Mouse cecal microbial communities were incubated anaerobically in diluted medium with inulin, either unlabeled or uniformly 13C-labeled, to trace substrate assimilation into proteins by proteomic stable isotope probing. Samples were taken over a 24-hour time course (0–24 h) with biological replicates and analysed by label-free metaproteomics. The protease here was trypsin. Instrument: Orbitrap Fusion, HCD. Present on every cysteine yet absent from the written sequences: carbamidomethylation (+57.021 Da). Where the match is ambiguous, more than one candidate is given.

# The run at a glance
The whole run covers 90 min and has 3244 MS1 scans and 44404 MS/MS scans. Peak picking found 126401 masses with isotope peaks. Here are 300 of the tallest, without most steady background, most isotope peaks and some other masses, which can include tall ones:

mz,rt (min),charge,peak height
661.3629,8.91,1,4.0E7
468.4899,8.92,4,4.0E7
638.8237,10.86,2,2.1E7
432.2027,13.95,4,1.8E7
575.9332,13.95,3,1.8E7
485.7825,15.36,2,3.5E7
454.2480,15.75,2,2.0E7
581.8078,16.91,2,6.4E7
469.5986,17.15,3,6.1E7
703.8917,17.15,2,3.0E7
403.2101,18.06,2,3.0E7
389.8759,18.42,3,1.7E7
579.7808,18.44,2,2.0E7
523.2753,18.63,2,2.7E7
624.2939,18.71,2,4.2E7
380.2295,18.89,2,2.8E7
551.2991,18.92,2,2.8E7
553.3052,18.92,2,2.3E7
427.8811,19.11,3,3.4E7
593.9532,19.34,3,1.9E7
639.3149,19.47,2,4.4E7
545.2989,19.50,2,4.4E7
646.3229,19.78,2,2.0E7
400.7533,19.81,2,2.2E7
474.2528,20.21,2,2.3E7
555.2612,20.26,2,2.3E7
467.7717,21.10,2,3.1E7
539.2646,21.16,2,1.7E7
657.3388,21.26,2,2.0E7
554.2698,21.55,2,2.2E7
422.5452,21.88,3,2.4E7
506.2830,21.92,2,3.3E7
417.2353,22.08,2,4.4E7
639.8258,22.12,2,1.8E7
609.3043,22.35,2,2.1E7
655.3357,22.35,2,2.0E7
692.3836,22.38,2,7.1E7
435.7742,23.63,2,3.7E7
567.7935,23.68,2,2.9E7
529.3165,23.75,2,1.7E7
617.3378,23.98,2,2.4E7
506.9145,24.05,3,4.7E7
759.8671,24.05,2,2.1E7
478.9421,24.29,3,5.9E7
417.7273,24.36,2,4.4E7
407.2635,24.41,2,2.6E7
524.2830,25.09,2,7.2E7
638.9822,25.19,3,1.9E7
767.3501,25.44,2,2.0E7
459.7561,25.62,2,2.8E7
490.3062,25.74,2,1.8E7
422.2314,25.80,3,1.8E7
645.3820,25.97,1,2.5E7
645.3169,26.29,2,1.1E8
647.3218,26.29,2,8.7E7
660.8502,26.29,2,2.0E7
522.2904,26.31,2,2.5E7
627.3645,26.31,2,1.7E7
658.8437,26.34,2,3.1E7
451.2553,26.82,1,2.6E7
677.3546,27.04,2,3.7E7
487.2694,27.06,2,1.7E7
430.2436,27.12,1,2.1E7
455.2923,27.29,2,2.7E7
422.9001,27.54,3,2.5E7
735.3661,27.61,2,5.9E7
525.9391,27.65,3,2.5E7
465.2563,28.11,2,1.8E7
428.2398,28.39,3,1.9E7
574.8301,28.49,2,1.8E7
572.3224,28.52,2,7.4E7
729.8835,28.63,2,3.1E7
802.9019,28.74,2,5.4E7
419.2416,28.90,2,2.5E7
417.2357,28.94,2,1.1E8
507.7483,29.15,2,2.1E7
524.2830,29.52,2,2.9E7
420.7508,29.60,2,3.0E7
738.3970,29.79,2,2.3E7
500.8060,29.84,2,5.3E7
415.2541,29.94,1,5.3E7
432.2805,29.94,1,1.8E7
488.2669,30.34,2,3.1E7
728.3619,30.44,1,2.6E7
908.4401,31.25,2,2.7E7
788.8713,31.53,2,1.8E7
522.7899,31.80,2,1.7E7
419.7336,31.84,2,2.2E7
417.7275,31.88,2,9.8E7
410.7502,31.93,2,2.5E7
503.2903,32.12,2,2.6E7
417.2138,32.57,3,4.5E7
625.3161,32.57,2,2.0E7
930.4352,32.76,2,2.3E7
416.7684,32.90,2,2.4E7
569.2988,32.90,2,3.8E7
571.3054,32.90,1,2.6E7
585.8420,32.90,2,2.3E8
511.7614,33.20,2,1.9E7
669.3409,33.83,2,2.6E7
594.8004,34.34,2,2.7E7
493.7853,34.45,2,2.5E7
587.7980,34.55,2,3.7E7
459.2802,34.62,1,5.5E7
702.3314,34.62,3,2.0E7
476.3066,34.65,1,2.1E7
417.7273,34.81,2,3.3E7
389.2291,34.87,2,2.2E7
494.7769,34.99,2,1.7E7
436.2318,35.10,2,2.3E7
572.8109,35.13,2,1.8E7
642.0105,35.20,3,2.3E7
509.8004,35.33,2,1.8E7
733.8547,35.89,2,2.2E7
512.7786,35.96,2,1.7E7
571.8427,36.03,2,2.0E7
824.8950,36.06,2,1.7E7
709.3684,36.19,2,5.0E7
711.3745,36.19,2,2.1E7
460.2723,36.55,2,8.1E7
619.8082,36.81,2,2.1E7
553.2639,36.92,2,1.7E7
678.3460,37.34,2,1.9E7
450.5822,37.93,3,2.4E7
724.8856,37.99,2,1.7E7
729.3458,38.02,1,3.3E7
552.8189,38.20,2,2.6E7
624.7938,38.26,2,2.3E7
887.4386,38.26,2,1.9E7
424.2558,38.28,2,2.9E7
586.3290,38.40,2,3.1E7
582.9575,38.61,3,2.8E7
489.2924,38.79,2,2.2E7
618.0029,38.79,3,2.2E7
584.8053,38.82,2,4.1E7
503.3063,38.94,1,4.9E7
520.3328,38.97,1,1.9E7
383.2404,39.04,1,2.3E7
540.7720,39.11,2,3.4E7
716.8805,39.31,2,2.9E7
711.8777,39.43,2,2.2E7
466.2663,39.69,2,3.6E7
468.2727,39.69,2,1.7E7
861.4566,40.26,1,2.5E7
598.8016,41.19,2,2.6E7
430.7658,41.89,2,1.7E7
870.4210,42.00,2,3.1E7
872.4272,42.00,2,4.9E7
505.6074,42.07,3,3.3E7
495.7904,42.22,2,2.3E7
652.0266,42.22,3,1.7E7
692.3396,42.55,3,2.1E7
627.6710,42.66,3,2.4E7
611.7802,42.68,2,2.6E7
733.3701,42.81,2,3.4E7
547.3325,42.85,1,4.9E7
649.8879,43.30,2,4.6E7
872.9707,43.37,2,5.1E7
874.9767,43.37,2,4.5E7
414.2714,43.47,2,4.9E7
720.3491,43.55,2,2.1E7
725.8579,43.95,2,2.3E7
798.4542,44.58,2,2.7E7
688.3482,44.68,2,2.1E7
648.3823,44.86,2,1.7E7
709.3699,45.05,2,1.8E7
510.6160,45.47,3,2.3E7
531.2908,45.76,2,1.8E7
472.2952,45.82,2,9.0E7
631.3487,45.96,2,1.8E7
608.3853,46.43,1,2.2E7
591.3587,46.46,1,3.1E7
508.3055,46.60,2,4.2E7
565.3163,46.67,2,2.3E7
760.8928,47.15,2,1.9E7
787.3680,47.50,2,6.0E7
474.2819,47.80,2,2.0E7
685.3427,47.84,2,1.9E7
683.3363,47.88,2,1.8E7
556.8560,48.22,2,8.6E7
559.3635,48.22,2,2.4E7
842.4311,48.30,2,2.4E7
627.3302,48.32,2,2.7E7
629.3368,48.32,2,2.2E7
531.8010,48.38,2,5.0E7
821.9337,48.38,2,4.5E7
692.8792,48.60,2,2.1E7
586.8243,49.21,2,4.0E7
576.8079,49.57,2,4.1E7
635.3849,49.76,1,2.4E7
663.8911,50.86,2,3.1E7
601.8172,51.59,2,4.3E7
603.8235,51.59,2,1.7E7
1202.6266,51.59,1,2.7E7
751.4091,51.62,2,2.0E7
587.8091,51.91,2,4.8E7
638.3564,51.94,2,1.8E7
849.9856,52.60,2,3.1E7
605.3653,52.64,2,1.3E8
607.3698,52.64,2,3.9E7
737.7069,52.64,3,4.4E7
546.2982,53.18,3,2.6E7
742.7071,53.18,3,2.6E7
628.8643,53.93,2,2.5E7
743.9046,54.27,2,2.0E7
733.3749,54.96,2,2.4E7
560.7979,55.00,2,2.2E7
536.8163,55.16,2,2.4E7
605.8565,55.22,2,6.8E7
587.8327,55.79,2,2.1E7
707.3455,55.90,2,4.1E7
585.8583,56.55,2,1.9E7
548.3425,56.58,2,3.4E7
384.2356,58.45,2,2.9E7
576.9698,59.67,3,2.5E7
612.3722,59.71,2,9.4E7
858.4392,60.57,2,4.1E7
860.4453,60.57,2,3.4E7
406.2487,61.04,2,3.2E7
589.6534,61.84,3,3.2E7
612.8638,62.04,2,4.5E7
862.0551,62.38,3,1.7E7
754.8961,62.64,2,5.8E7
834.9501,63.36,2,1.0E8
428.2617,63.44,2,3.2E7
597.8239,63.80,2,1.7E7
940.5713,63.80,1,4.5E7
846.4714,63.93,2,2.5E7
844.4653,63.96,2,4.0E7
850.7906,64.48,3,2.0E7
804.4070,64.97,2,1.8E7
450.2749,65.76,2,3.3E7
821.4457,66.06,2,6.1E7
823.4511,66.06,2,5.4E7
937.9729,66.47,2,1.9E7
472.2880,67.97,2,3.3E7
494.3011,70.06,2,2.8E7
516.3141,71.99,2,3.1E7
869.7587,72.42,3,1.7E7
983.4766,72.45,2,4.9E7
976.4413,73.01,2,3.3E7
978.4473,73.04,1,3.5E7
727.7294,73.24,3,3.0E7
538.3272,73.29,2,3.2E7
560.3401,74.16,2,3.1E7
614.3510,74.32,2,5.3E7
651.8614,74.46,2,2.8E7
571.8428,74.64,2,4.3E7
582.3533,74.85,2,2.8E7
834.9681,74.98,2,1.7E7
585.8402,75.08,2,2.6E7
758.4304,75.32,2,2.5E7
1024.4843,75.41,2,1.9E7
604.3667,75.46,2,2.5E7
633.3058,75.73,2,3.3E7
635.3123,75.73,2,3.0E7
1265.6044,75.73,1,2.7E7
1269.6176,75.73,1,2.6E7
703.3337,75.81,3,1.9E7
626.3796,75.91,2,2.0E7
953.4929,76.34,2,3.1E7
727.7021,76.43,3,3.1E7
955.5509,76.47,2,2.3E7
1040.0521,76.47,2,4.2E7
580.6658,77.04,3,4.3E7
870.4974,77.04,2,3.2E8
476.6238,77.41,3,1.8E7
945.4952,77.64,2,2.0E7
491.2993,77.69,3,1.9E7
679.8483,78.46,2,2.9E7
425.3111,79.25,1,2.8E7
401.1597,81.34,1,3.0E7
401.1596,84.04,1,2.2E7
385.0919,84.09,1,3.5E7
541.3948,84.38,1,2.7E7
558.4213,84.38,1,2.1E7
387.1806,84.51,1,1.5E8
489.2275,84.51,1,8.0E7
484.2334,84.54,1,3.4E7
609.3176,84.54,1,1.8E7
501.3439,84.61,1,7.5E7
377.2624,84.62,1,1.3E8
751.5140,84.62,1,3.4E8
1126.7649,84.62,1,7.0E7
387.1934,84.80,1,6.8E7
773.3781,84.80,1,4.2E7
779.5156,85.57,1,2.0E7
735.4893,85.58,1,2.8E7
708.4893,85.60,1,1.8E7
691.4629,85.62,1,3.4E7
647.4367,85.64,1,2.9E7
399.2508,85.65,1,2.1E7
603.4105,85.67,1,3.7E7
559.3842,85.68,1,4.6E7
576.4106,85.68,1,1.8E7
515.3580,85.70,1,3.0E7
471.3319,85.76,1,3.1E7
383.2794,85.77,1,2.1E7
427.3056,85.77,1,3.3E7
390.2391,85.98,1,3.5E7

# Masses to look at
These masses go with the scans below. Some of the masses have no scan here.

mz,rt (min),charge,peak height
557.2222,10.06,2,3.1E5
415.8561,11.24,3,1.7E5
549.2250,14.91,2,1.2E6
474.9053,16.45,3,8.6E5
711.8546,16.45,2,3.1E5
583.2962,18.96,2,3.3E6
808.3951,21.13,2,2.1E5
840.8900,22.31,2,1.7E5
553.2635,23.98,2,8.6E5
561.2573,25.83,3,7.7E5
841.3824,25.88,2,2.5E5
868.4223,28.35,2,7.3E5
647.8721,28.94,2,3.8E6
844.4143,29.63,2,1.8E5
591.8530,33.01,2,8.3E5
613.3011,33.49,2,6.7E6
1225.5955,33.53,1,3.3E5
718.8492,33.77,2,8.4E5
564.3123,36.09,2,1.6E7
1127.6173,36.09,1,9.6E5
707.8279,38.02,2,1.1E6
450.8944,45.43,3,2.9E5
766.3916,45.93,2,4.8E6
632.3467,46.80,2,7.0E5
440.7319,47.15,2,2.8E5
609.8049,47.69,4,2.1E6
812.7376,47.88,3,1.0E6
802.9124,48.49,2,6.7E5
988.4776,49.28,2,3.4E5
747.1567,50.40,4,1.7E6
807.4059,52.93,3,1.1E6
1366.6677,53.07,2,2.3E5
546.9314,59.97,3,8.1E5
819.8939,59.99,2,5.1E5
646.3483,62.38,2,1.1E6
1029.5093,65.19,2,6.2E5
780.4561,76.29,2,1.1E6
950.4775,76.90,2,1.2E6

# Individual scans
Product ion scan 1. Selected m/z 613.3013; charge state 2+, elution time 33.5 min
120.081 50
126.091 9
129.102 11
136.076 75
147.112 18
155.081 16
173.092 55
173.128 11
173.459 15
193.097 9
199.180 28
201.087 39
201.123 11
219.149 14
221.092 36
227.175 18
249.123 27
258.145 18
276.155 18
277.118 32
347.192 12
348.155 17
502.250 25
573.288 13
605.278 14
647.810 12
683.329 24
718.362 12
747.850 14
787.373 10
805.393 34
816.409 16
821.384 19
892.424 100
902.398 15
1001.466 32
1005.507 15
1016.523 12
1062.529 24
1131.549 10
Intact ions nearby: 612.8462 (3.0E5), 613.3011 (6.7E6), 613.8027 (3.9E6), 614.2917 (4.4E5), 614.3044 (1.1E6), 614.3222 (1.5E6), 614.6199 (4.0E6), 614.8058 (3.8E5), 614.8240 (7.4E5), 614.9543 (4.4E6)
Top hit: YGISSIEEAEK (0.99)
Fragment annotation: 147.112 is y1, 276.155 is y2, 347.192 is y3, 605.278 is y5, 718.362 is y6, 805.393 is y7, 892.424 is y8, 1005.507 is y9, 1062.529 is y10, 221.092 is b2, 129.102 is y1-H2O, 258.145 is y2-H2O, 193.097 is a2, 173.092 is EA-CO internal, 173.128 is IS-CO internal, 201.087 is EA internal, 201.123 is IS internal, 136.076 is imm(Y)

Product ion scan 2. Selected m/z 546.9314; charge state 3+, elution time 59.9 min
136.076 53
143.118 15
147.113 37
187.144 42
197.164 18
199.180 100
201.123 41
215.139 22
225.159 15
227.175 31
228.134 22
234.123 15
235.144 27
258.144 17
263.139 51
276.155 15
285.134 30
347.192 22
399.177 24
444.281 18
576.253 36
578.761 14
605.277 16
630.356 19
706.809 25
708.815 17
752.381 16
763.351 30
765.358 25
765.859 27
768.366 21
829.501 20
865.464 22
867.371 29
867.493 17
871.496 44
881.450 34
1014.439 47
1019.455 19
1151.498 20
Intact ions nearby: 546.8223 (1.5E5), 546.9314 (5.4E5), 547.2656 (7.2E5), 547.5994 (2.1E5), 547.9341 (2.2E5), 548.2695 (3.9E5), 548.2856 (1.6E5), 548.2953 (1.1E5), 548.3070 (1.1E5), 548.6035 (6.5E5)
Top hit: ILNFHFFDEEAEK (0.99)
Fragment annotation: 147.113 is y1, 276.155 is y2, 347.192 is y3, 605.277 is y5, 867.371 is y7, 1014.439 is y8, 1151.498 is y9, 576.253 is y9^2, 706.809 is y11^2, 763.351 is y12^2, 227.175 is b2, 258.144 is y2-H2O, 199.180 is a2, 399.177 is NFH internal

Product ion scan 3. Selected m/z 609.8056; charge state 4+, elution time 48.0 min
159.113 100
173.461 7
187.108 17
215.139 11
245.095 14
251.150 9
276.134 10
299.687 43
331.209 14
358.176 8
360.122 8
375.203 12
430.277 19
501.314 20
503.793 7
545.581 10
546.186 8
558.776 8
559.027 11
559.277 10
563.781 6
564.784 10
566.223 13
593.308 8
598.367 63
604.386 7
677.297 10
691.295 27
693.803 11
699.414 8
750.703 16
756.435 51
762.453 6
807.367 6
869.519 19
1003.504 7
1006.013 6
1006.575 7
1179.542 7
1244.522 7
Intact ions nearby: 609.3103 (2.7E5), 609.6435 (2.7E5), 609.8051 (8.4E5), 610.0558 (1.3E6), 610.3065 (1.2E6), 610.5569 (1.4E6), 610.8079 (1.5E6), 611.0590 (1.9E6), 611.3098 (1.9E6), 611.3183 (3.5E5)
Top hit: SVPM[Oxidation]DGEYGLHDIHIGTPAVVGR (0.45); alternatively SVPM[Oxidation]DGEYGLHDLHIGTPAVVGR (0.45)
The sequence fits with Ile and with Leu.
Fragment annotation under the best match: 331.209 is y3, 430.277 is y4, 501.314 is y5, 598.367 is y6, 299.687 is y6^2, 699.414 is y7, 756.435 is y8, 869.519 is y9, 1006.575 is y10, 503.793 is y10^2, 1003.504 is y19^2, 750.703 is y21^3, 187.108 is b2, 159.113 is a2, 245.095 is PM[Oxidation] internal, 251.150 is LH internal, 360.122 is PM[Oxidation]D internal, 546.186 is PM[Oxidation]DGE internal

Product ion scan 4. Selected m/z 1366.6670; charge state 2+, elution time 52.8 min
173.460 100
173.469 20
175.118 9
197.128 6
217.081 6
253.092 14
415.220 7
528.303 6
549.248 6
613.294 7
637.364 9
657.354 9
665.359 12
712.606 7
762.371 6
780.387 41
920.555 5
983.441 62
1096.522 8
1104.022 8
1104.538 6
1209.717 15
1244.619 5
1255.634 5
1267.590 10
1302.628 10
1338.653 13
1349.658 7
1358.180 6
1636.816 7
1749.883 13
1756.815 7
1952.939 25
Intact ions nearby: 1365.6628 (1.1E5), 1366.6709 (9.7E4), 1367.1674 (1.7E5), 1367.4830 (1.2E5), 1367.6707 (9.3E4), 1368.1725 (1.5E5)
Top hit: VVSEIHDPVTTTDELIPSGETSSYR (0.99)
Fragment annotation: 175.118 is y1, 613.294 is y5, 983.441 is y9, 1096.522 is y10, 1338.653 is y12, 1756.815 is y16, 1952.939 is y18, 1267.590 is y23^2, 415.220 is b4, 528.303 is b5, 665.359 is b6, 780.387 is b7, 762.371 is b14^2, 1636.816 is b15, 1749.883 is b16, 637.364 is a6, 197.128 is PV internal, 217.081 is SE internal, 253.092 is HD internal

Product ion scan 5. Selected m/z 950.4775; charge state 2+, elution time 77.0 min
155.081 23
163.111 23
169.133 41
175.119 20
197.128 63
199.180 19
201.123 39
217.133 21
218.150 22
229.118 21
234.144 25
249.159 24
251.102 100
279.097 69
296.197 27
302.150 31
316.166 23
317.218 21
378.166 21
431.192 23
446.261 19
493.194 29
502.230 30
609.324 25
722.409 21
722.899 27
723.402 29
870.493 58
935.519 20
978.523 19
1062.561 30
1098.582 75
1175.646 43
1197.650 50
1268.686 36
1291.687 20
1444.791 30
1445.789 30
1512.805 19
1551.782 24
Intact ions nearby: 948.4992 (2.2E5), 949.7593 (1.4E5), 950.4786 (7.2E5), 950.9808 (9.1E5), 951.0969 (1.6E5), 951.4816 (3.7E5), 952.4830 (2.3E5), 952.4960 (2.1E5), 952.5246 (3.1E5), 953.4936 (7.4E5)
Top hit: DYVDIEALNAYDALIAK as its M+3 isotope (0.60); alternatively DYVDIEALN[Deamidated]AYDALIAK as its M+2 isotope (0.05)
A deamidated peptide is hard to tell from a heavier isotope of the unmodified one.
Fragment annotation under the best match: 218.150 is y2, 978.523 is y9, 1291.687 is y12, 279.097 is b2, 378.166 is b3, 493.194 is b4, 201.123 is y2-NH3, 251.102 is a2

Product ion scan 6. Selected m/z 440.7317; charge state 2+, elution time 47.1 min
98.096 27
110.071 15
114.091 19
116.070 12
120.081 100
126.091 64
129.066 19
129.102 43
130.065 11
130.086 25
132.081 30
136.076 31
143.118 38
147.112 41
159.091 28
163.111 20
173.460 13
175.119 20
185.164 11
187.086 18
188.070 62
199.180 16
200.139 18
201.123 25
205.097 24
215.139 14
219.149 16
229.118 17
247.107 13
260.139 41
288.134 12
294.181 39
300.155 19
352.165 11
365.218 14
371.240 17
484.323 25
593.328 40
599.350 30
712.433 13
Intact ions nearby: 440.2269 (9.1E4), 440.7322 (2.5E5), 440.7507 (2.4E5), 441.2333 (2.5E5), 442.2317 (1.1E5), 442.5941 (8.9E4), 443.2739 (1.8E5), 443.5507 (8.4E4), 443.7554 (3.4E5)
Top hit: TWDLAFK (0.98)
Fragment annotation: 147.112 is y1, 294.181 is y2, 365.218 is y3, 593.328 is y5, 288.134 is b2, 129.102 is y1-H2O, 130.086 is y1-NH3, 260.139 is a2, 300.155 is DLA internal, 120.081 is imm(F), 159.091 is imm(W)

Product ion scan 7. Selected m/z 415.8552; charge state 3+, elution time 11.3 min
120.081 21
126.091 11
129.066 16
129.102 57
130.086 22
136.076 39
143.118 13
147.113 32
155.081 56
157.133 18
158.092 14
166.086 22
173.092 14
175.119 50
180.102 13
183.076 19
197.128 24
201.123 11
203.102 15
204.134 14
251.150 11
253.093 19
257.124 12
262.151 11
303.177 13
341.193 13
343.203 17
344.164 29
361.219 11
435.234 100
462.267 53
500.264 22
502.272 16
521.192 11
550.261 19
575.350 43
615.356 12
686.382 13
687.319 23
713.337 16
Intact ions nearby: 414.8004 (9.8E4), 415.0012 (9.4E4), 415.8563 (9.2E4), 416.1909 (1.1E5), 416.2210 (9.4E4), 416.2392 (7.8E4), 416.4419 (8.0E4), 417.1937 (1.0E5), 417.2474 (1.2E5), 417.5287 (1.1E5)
Top hit: EADGSVHDPYR (0.85)
Fragment annotation: 175.119 is y1, 435.234 is y3, 550.261 is y4, 687.319 is y5, 344.164 is y5^2, 158.092 is y1-NH3, 183.076 is b2-H2O, 173.092 is a2, 136.076 is imm(Y)

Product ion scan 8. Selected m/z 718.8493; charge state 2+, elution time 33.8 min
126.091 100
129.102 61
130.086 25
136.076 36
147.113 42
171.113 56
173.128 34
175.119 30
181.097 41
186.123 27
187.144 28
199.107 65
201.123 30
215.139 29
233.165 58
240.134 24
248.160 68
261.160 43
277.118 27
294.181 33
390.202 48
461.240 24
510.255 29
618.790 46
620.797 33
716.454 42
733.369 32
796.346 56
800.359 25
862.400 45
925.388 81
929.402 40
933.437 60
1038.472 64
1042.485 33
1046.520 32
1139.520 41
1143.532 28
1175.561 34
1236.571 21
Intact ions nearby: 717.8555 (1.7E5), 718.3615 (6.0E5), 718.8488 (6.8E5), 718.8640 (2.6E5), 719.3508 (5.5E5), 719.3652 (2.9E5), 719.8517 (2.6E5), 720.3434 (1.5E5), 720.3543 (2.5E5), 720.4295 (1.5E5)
Top hit: LSPTIEGNDFDTK (0.99)
Fragment annotation: 147.113 is y1, 248.160 is y2, 510.255 is y4, 796.346 is y7, 925.388 is y8, 1038.472 is y9, 1139.520 is y10, 1236.571 is y11, 618.790 is y11^2, 201.123 is b2, 129.102 is y1-H2O, 130.086 is y1-NH3, 173.128 is a2

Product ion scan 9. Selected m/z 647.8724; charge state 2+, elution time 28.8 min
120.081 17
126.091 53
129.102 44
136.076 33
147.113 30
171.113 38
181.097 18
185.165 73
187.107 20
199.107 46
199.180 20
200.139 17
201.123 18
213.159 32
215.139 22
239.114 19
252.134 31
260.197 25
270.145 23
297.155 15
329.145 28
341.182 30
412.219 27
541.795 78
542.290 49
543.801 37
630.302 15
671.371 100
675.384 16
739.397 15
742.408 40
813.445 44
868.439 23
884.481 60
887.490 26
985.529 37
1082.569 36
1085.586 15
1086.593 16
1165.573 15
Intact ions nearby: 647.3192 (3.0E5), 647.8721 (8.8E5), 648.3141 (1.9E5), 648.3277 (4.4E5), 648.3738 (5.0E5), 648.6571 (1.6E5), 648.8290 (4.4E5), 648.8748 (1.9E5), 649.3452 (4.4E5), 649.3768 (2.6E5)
Top hit: VLPTAAAPAQDLK (0.99)
Fragment annotation: 147.113 is y1, 260.197 is y2, 671.371 is y6, 742.408 is y7, 813.445 is y8, 884.481 is y9, 985.529 is y10, 541.795 is y11^2, 213.159 is b2, 129.102 is y1-H2O, 185.165 is a2, 171.113 is PT-CO internal, 181.097 is PT-H2O internal, 199.107 is PT internal, 252.134 is PTA-H2O internal, 270.145 is PTA internal, 297.155 is PAQ internal, 341.182 is PTAA internal, 412.219 is PTAAA internal

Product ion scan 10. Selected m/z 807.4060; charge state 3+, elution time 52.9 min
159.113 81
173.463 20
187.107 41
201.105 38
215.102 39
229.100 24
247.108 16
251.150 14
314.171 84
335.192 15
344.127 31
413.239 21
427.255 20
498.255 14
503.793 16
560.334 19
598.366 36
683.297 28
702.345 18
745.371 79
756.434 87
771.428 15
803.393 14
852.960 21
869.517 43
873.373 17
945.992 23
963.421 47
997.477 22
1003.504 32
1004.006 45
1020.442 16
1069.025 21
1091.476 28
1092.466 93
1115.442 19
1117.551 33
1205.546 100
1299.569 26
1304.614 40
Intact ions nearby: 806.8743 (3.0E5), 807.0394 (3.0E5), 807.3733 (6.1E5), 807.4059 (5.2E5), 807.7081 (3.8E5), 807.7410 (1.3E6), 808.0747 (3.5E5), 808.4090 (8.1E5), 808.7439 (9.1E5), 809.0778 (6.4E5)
Top hit: SVPMDGEYGLHDIHIGTPAVVGR (0.50); alternatively SVPMDGEYGLHDLHIGTPAVVGR (0.50)
The sequence fits with Ile and with Leu.
Fragment annotation under the best match: 598.366 is y6, 756.434 is y8, 869.517 is y9, 503.793 is y10^2, 560.334 is y11^2, 771.428 is y15^2, 852.960 is y16^2, 945.992 is y18^2, 1003.504 is y19^2, 1069.025 is y20^2, 1117.551 is y21^2, 745.371 is y21^3, 187.107 is b2, 159.113 is a2, 344.127 is PMD internal, 1004.006 is y19^2 M+1

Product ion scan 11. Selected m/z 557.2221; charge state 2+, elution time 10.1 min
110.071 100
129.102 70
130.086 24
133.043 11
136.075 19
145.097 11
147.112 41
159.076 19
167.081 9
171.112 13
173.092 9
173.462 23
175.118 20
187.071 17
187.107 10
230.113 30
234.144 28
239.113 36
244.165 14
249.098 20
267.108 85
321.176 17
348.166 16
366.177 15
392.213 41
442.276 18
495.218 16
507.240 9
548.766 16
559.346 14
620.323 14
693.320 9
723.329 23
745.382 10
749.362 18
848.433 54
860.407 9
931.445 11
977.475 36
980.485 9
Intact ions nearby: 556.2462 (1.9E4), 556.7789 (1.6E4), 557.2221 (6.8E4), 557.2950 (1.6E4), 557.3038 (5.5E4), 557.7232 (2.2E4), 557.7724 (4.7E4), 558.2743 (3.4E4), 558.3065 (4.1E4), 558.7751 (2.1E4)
Top hit: EMCNM[Oxidation]DAVK (0.65)
Fragment annotation: 147.112 is y1, 693.320 is y6, 129.102 is y1-H2O, 130.086 is y1-NH3, 133.043 is imm(C(cam))

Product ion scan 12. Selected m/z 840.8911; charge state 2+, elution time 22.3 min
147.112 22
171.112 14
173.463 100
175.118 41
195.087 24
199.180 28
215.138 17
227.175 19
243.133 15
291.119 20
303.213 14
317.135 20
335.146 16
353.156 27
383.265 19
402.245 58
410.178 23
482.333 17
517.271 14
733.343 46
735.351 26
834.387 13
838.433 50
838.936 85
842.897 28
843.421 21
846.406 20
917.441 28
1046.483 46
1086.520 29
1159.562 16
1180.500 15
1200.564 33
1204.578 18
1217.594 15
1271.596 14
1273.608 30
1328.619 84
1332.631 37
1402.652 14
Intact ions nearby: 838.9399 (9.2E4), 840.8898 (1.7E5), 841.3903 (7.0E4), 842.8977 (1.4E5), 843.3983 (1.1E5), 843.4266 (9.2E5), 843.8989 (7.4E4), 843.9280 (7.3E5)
Top hit: NTHGANGYSYVDLNR (0.99)
Fragment annotation: 175.118 is y1, 402.245 is y3, 517.271 is y4, 1086.520 is y9, 1200.564 is y10, 1271.596 is y11, 1328.619 is y12, 733.343 is y13^2, 353.156 is b3, 410.178 is b4, 335.146 is b3-H2O

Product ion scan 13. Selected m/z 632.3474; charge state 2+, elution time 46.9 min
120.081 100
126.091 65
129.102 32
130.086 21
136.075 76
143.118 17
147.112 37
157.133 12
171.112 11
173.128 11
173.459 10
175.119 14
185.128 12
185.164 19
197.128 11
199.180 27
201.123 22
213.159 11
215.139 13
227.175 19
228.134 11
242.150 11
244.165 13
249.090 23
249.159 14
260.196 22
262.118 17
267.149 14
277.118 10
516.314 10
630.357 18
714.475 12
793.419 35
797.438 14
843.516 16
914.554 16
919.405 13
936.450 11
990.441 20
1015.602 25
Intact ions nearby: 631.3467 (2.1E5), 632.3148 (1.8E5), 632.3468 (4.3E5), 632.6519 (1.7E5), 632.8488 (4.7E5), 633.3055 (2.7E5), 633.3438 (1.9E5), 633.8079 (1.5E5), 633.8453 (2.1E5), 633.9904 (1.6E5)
Top hit: M[Oxidation]TTAEIIEVIK (0.99)
Fragment annotation: 147.112 is y1, 260.196 is y2, 714.475 is y6, 843.516 is y7, 914.554 is y8, 1015.602 is y9, 249.090 is b2, 129.102 is y1-H2O, 130.086 is y1-NH3

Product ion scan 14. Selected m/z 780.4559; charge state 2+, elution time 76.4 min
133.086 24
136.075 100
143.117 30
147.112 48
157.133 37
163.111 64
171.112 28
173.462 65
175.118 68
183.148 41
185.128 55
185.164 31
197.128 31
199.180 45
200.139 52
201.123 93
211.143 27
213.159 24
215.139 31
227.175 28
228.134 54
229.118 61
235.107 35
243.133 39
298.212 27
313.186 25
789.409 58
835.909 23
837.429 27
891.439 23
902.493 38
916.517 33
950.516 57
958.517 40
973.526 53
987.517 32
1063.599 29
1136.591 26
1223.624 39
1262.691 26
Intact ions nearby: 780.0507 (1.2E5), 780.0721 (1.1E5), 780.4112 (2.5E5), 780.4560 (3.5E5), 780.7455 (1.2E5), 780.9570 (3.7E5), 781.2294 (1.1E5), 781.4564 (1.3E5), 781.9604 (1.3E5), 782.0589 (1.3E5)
Top hit: LAIAQILLDEGYIK (0.90)
Fragment annotation: 147.112 is y1, 837.429 is y7, 950.516 is y8, 1063.599 is y9, 1262.691 is y11, 185.128 is b2, 298.212 is b3, 157.133 is a2, 313.186 is IAQ internal, 136.075 is imm(Y)

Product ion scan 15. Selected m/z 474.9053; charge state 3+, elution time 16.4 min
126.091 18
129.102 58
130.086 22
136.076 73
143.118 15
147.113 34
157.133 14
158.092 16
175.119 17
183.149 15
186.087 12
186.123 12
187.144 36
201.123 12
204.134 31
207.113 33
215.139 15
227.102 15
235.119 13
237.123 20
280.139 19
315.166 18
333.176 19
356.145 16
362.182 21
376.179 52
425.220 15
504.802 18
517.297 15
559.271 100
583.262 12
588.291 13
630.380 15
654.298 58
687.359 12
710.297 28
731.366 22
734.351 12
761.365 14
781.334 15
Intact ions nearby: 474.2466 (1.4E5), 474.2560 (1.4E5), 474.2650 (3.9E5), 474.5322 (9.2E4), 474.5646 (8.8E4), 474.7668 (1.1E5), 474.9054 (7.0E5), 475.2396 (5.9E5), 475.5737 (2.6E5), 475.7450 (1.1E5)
Top hit: GAYHGPAPIPEEGK (0.99)
Fragment annotation: 147.113 is y1, 204.134 is y2, 333.176 is y3, 559.271 is y5, 280.139 is y5^2, 583.262 is b6, 654.298 is b7, 376.179 is b8^2, 129.102 is y1-H2O, 130.086 is y1-NH3, 186.123 is y2-H2O, 315.166 is y3-H2O, 227.102 is PE internal, 356.145 is PEE internal, 136.076 is imm(Y)

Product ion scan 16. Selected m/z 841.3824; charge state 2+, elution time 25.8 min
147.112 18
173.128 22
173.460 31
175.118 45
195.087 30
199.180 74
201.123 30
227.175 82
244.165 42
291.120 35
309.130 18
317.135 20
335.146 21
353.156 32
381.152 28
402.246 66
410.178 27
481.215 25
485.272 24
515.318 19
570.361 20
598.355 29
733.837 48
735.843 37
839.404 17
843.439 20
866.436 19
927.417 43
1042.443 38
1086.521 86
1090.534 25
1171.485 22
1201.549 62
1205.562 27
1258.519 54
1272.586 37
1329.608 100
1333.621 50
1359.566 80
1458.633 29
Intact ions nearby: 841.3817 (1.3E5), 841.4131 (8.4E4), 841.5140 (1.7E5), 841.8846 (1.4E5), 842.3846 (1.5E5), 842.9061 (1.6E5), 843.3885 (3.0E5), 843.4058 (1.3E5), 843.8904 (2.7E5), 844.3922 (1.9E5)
Compared with scan 12, this peptide measures about 0.98 Da heavier. Shared peaks include that scan's b3, b4, y1, y3 and y9. Moved by the same mass, divided by the ion's charge: that scan's y10 to 1201.549, y11 to 1272.586, y12 to 1329.608, y13^2 to 733.837.
Top hit: NTHGAN[Deamidated]GYSYVDLNR (0.99)
Fragment annotation: 175.118 is y1, 402.246 is y3, 866.436 is y7, 1086.521 is y9, 1201.549 is y10, 1272.586 is y11, 1329.608 is y12, 733.837 is y13^2, 353.156 is b3, 410.178 is b4, 481.215 is b5, 335.146 is b3-H2O, 381.152 is HGAN[Deamidated] internal

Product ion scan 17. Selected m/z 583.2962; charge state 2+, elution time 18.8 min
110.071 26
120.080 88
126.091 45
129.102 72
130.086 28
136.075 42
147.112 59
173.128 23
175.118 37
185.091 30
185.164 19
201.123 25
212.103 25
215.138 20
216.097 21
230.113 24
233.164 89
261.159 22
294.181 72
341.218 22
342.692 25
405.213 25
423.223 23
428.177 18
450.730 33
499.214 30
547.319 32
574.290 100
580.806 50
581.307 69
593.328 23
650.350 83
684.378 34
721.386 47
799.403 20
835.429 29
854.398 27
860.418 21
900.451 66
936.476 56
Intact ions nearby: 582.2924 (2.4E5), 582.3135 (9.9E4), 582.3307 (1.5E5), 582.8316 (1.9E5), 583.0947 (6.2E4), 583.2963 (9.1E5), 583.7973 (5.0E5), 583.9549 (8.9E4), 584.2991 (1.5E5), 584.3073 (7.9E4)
Top hit: QTTNAGGIEFK (0.99)
Fragment annotation: 147.112 is y1, 294.181 is y2, 423.223 is y3, 593.328 is y5, 650.350 is y6, 721.386 is y7, 835.429 is y8, 936.476 is y9, 230.113 is b2, 129.102 is y1-H2O, 130.086 is y1-NH3, 405.213 is y3-H2O, 212.103 is b2-H2O, 428.177 is b4-NH3, 499.214 is b5-NH3, 854.398 is b9-H2O, 574.290 is parent-H2O^2, 216.097 is TN internal, 120.080 is imm(F)

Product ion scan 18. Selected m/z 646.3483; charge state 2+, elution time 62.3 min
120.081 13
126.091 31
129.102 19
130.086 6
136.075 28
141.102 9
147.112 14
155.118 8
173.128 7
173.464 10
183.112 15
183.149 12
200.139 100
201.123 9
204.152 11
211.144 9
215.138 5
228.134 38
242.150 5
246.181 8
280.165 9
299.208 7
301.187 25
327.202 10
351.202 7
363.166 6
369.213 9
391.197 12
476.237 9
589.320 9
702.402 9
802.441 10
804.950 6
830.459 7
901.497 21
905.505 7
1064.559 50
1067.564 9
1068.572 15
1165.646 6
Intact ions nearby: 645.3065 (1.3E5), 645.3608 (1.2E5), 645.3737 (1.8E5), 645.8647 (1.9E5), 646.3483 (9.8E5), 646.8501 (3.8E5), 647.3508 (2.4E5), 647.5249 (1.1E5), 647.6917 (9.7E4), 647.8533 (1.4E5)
Top hit: NIYAQLIDDVK (0.98)
Fragment annotation: 147.112 is y1, 246.181 is y2, 476.237 is y4, 589.320 is y5, 702.402 is y6, 830.459 is y7, 901.497 is y8, 1064.559 is y9, 228.134 is b2, 391.197 is b3, 129.102 is y1-H2O, 130.086 is y1-NH3, 200.139 is a2, 242.150 is QL internal, 363.166 is YAQ internal, 136.075 is imm(Y)

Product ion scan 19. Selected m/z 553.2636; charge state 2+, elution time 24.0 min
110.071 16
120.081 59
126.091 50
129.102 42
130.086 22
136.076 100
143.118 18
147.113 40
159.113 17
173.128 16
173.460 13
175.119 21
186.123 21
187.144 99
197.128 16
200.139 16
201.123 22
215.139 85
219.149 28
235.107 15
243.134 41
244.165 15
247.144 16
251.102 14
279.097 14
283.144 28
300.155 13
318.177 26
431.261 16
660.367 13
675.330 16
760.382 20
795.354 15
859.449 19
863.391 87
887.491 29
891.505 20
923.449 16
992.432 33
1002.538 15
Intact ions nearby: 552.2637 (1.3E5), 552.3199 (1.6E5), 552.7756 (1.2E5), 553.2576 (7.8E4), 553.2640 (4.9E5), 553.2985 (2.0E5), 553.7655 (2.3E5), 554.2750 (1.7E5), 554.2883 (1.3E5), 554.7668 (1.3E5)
Top hit: IEGMEDIGGGK (0.99)
Fragment annotation: 147.113 is y1, 318.177 is y4, 431.261 is y5, 675.330 is y7, 863.391 is y9, 992.432 is y10, 243.134 is b2, 300.155 is b3, 129.102 is y1-H2O, 130.086 is y1-NH3, 186.123 is y2-H2O, 215.139 is a2

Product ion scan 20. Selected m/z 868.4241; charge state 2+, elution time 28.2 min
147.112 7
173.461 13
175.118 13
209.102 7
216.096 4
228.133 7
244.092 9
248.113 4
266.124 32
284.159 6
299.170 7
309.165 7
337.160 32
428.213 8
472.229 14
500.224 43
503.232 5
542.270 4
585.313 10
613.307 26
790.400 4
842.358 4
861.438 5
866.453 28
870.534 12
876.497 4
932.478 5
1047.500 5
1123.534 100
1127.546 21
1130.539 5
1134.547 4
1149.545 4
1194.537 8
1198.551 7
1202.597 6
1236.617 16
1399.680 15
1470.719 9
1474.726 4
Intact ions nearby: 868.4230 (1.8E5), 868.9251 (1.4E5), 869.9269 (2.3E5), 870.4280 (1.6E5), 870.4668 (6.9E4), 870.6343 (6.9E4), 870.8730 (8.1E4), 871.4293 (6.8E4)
Top hit: AGHAYIPIASYSNSER (0.90)
Fragment annotation: 175.118 is y1, 842.358 is y7, 1123.534 is y10, 1236.617 is y11, 1399.680 is y12, 1470.719 is y13, 266.124 is b3, 337.160 is b4, 500.224 is b5, 613.307 is b6, 248.113 is b3-H2O, 309.165 is a4, 472.229 is a5, 585.313 is a6, 209.102 is HA internal

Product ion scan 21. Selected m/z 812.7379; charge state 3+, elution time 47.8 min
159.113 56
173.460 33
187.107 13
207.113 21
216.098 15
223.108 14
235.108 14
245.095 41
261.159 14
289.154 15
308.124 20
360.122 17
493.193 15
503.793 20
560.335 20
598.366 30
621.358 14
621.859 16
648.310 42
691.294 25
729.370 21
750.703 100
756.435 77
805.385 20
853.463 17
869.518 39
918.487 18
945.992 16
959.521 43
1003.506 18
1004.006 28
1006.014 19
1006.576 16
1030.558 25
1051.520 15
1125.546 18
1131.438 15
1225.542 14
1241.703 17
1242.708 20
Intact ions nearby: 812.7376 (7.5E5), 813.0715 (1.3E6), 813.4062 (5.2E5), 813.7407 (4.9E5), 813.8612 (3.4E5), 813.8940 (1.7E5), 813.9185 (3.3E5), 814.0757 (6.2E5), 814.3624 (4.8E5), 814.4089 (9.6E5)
Top hit: SVPM[Oxidation]DGEYGLHDIHIGTPAVVGR (0.45); alternatively SVPM[Oxidation]DGEYGLHDLHIGTPAVVGR (0.45)
The sequence fits with Ile and with Leu.
Fragment annotation under the best match: 598.366 is y6, 756.435 is y8, 869.518 is y9, 1006.576 is y10, 503.793 is y10^2, 560.335 is y11^2, 945.992 is y18^2, 1003.506 is y19^2, 1125.546 is y21^2, 750.703 is y21^3, 187.107 is b2, 159.113 is a2, 360.122 is PM[Oxidation]D internal, 1004.006 is y19^2 M+1

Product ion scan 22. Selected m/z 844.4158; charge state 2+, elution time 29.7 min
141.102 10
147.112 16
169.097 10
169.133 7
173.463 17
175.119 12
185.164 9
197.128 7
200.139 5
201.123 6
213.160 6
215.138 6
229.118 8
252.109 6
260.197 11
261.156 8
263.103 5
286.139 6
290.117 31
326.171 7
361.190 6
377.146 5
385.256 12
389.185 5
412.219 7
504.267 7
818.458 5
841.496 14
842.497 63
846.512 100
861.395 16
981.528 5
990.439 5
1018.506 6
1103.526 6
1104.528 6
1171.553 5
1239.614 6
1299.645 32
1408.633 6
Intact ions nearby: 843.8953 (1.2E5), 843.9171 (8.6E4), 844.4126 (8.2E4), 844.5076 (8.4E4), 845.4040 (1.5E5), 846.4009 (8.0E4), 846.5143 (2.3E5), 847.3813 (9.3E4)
Top hit: AAM[Oxidation]VPVLEPSDSQEAK (0.90)
Fragment annotation: 147.112 is y1, 861.395 is y8, 990.439 is y9, 1103.526 is y10, 1299.645 is y12, 290.117 is b3, 389.185 is b4, 200.139 is y2-H2O, 201.123 is y2-NH3, 361.190 is a4, 1104.528 is y10 M+1

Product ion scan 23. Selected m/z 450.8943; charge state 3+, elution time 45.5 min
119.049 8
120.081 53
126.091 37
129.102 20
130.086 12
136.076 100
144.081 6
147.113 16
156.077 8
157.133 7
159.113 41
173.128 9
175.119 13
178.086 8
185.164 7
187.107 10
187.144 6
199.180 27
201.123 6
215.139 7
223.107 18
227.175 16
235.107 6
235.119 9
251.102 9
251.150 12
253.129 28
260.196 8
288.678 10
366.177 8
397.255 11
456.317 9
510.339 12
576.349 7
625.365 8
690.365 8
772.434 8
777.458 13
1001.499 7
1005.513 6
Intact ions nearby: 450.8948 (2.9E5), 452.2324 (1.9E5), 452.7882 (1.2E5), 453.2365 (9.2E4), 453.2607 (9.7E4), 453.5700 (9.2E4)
Top hit: YSVNDFDLHIK (0.99)
Fragment annotation: 147.113 is y1, 260.196 is y2, 397.255 is y3, 510.339 is y4, 625.365 is y5, 772.434 is y6, 1001.499 is y8, 251.102 is b2, 129.102 is y1-H2O, 130.086 is y1-NH3, 223.107 is a2, 159.113 is SV-CO internal, 187.107 is SV internal, 251.150 is LH internal, 366.177 is DLH internal, 120.081 is imm(F), 136.076 is imm(Y)

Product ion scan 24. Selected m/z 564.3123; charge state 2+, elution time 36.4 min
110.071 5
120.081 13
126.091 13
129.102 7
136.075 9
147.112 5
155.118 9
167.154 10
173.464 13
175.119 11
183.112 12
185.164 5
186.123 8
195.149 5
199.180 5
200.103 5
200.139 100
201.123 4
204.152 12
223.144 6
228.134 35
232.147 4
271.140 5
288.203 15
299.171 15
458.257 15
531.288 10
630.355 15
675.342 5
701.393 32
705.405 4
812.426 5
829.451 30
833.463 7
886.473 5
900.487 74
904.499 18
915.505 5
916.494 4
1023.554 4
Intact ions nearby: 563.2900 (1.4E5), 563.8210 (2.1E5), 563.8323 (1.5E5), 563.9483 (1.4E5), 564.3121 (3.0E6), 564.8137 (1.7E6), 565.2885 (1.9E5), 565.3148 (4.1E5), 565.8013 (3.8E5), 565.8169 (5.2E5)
Top hit: NIAQAVNELR (0.99)
Fragment annotation: 175.119 is y1, 288.203 is y2, 531.288 is y4, 630.355 is y5, 701.393 is y6, 829.451 is y7, 900.487 is y8, 228.134 is b2, 299.171 is b3, 812.426 is y7-NH3, 200.139 is a2, 200.103 is AQ internal, 271.140 is AQA internal

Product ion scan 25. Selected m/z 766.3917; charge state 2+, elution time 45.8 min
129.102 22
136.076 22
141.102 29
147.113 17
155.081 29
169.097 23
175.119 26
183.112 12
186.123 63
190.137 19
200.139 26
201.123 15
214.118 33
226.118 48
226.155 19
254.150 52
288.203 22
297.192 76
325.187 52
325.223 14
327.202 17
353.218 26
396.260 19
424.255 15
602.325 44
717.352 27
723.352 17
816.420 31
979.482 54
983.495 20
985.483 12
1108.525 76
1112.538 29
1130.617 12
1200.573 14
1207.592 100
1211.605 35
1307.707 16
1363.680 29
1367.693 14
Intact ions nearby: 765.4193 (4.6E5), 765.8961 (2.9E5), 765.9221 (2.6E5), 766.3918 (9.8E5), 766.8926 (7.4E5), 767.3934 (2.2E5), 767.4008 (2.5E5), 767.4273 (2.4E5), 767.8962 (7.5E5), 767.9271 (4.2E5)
Top hit: APGVVEYVDANEIR (0.99)
Fragment annotation: 175.119 is y1, 288.203 is y2, 602.325 is y5, 717.352 is y6, 816.420 is y7, 979.482 is y8, 1108.525 is y9, 1207.592 is y10, 1363.680 is y12, 169.097 is b2, 226.118 is b3, 325.187 is b4, 424.255 is b5, 141.102 is a2, 297.192 is a4, 396.260 is a5, 155.081 is PG internal, 254.150 is PGV internal, 353.218 is PGVV internal, 136.076 is imm(Y)

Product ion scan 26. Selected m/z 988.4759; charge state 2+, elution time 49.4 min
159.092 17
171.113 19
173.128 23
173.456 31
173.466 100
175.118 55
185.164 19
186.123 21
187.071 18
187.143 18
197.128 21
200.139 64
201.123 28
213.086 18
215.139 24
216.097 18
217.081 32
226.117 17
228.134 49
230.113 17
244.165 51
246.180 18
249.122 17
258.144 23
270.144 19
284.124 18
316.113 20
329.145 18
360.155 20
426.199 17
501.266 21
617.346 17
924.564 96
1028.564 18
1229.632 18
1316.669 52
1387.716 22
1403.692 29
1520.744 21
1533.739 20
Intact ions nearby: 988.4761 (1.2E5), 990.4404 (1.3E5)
Top hit: NLSEESSGNAQEIEEIVK (0.90)
Fragment annotation: 246.180 is y2, 617.346 is y5, 1229.632 is y11, 1316.669 is y12, 1403.692 is y13, 228.134 is b2, 426.199 is b4-H2O, 200.139 is a2, 329.145 is AQE internal

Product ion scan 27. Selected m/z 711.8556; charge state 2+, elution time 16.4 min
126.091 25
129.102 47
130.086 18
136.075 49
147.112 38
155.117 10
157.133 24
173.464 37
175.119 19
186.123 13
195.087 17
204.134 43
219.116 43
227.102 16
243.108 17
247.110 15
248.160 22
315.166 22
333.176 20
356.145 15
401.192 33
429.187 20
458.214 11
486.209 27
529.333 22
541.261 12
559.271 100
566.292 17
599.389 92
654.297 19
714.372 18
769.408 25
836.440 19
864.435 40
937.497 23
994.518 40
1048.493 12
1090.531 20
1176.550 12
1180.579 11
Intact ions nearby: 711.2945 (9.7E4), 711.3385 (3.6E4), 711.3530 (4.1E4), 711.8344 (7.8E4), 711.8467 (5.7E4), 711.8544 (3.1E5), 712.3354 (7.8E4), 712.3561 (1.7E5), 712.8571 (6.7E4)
Same neutral mass as scan 15, in a different charge state and at about the same time. Recurring here: that scan's b7, y1, y2, y3 and y5.
Top hit: GAYHGPAPIPEEGK (0.99)
Fragment annotation: 147.112 is y1, 204.134 is y2, 333.176 is y3, 559.271 is y5, 769.408 is y7, 937.497 is y9, 994.518 is y10, 566.292 is y11^2, 429.187 is b4, 486.209 is b5, 654.297 is b7, 864.435 is b9, 1090.531 is b11, 129.102 is y1-H2O, 130.086 is y1-NH3, 186.123 is y2-H2O, 315.166 is y3-H2O, 541.261 is y5-H2O, 401.192 is a4, 458.214 is a5, 836.440 is a9, 195.087 is HG internal, 227.102 is PE internal, 356.145 is PEE internal, 136.075 is imm(Y)

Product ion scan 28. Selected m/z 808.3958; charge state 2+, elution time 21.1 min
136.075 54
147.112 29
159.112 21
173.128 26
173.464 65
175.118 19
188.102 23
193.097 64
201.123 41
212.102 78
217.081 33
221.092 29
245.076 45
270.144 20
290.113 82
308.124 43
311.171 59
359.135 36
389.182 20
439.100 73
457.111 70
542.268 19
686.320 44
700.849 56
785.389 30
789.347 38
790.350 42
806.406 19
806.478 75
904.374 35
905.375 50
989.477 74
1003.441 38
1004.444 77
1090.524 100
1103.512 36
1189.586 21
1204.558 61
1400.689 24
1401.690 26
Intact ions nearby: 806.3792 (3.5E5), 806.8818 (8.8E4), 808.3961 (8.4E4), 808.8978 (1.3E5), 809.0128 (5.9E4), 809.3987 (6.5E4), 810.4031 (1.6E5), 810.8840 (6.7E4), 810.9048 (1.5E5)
Top hit: NTPNVTGFVGSHGGGSK (0.99)
Fragment annotation: 147.112 is y1, 542.268 is y6, 686.320 is y8, 785.389 is y9, 989.477 is y11, 1090.524 is y12, 1189.586 is y13, 1400.689 is y15, 700.849 is y15^2, 188.102 is a2, 311.171 is PNV internal, 1401.690 is y15 M+1

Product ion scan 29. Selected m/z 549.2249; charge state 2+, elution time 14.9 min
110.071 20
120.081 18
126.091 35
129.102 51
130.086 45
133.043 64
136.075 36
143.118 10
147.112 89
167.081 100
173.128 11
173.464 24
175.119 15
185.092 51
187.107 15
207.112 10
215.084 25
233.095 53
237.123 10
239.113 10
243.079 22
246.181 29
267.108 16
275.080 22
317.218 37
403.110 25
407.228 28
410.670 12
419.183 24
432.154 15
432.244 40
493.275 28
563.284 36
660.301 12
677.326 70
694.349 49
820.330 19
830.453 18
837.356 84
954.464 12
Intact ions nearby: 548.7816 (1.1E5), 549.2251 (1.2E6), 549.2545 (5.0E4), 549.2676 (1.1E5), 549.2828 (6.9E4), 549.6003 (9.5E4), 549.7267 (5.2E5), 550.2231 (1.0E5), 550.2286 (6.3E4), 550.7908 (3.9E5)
Top hit: EMCNMDAVK (0.99)
Fragment annotation: 147.112 is y1, 246.181 is y2, 317.218 is y3, 432.244 is y4, 563.284 is y5, 677.326 is y6, 837.356 is y7, 419.183 is y7^2, 129.102 is y1-H2O, 130.086 is y1-NH3, 660.301 is y6-NH3, 820.330 is y7-NH3, 410.670 is y7-NH3^2, 243.079 is b2-H2O, 403.110 is b3-H2O, 233.095 is a2, 275.080 is CN internal, 432.154 is NMDA internal, 133.043 is imm(C(cam))

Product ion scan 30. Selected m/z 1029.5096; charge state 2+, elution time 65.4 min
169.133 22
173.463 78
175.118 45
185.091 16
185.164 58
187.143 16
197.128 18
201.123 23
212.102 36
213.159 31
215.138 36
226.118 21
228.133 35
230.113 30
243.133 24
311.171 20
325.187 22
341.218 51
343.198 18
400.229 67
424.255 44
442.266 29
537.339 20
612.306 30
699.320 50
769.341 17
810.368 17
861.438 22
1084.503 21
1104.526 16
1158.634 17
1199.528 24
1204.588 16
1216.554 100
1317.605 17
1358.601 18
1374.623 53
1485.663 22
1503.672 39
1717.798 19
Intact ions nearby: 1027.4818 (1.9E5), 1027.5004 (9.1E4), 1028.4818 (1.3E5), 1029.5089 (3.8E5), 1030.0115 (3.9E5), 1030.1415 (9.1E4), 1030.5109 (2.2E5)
Top hit: none found

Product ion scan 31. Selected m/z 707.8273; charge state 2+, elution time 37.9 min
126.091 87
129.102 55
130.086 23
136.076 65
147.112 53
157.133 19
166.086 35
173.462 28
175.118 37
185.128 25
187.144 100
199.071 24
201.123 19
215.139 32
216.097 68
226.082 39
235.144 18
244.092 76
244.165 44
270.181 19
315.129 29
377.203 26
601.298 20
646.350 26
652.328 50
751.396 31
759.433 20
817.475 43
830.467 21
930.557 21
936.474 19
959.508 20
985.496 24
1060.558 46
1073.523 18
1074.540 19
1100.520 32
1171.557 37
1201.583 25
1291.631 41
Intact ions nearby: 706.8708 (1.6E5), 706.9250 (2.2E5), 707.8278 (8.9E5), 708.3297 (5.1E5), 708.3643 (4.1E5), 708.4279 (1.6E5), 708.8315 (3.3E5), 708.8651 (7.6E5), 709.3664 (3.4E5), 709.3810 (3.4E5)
Top hit: NEADSFVFQTEK (0.99)
Fragment annotation: 147.112 is y1, 377.203 is y3, 652.328 is y5, 751.396 is y6, 985.496 is y8, 1100.520 is y9, 1171.557 is y10, 244.092 is b2, 315.129 is b3, 129.102 is y1-H2O, 130.086 is y1-NH3, 226.082 is b2-H2O, 216.097 is a2

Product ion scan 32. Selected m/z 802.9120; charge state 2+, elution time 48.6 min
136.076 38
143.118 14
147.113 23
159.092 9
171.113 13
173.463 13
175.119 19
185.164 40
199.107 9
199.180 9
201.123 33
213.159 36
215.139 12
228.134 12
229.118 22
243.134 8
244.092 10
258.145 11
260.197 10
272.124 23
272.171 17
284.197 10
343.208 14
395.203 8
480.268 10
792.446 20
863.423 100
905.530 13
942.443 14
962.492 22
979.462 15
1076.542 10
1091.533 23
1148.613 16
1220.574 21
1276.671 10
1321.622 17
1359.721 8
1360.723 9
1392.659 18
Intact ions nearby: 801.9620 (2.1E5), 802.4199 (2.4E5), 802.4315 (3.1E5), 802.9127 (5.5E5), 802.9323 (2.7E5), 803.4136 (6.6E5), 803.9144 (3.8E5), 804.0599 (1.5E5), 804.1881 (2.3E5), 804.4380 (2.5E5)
Top hit: VLATEEVPEIEGYR (0.99)
Fragment annotation: 175.119 is y1, 395.203 is y3, 863.423 is y7, 962.492 is y8, 1091.533 is y9, 1220.574 is y10, 1321.622 is y11, 1392.659 is y12, 213.159 is b2, 284.197 is b3, 185.164 is a2, 215.139 is EI-CO internal, 243.134 is EI internal, 136.076 is imm(Y)
Probably co-isolated: DIVQNEIAQIHAPR/2 at m/z 802.43, with 229.118 is b2, 272.171 is y2, 343.208 is y3, 480.268 is y4, 792.446 is y7, 905.530 is y8, 1148.613 is y10, 1276.671 is y11

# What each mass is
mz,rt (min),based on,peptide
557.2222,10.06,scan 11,EMCNM[Oxidation]DAVK (uncertain)
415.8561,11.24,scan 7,EADGSVHDPYR
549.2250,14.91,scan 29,EMCNMDAVK
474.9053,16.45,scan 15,GAYHGPAPIPEEGK
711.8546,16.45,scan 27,GAYHGPAPIPEEGK
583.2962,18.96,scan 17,QTTNAGGIEFK
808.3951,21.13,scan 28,NTPNVTGFVGSHGGGSK
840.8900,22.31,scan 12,NTHGANGYSYVDLNR
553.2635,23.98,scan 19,IEGMEDIGGGK
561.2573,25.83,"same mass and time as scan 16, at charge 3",NTHGAN[Deamidated]GYSYVDLNR
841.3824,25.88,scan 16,NTHGAN[Deamidated]GYSYVDLNR
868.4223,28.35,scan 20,AGHAYIPIASYSNSER
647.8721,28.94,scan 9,VLPTAAAPAQDLK
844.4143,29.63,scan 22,AAM[Oxidation]VPVLEPSDSQEAK
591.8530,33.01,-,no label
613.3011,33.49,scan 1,YGISSIEEAEK
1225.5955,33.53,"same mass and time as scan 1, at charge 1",YGISSIEEAEK
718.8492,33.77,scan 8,LSPTIEGNDFDTK
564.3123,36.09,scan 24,NIAQAVNELR
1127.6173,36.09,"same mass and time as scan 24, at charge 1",NIAQAVNELR
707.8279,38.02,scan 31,NEADSFVFQTEK
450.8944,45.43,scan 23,YSVNDFDLHIK
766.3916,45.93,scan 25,APGVVEYVDANEIR
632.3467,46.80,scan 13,M[Oxidation]TTAEIIEVIK
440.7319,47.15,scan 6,TWDLAFK
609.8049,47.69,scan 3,SVPM[Oxidation]DGEYGLHDIHIGTPAVVGR (I or L uncertain)
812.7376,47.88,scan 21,SVPM[Oxidation]DGEYGLHDIHIGTPAVVGR (I or L uncertain)
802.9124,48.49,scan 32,VLATEEVPEIEGYR
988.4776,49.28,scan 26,NLSEESSGNAQEIEEIVK
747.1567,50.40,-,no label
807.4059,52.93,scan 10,SVPMDGEYGLHDIHIGTPAVVGR (I or L uncertain)
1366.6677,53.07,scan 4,VVSEIHDPVTTTDELIPSGETSSYR
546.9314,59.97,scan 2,ILNFHFFDEEAEK
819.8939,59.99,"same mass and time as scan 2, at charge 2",ILNFHFFDEEAEK
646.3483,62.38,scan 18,NIYAQLIDDVK
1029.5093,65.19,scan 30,no label
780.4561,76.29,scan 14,LAIAQILLDEGYIK
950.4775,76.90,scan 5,DYVDIEALNAYDALIAK as its M+3 isotope (uncertain)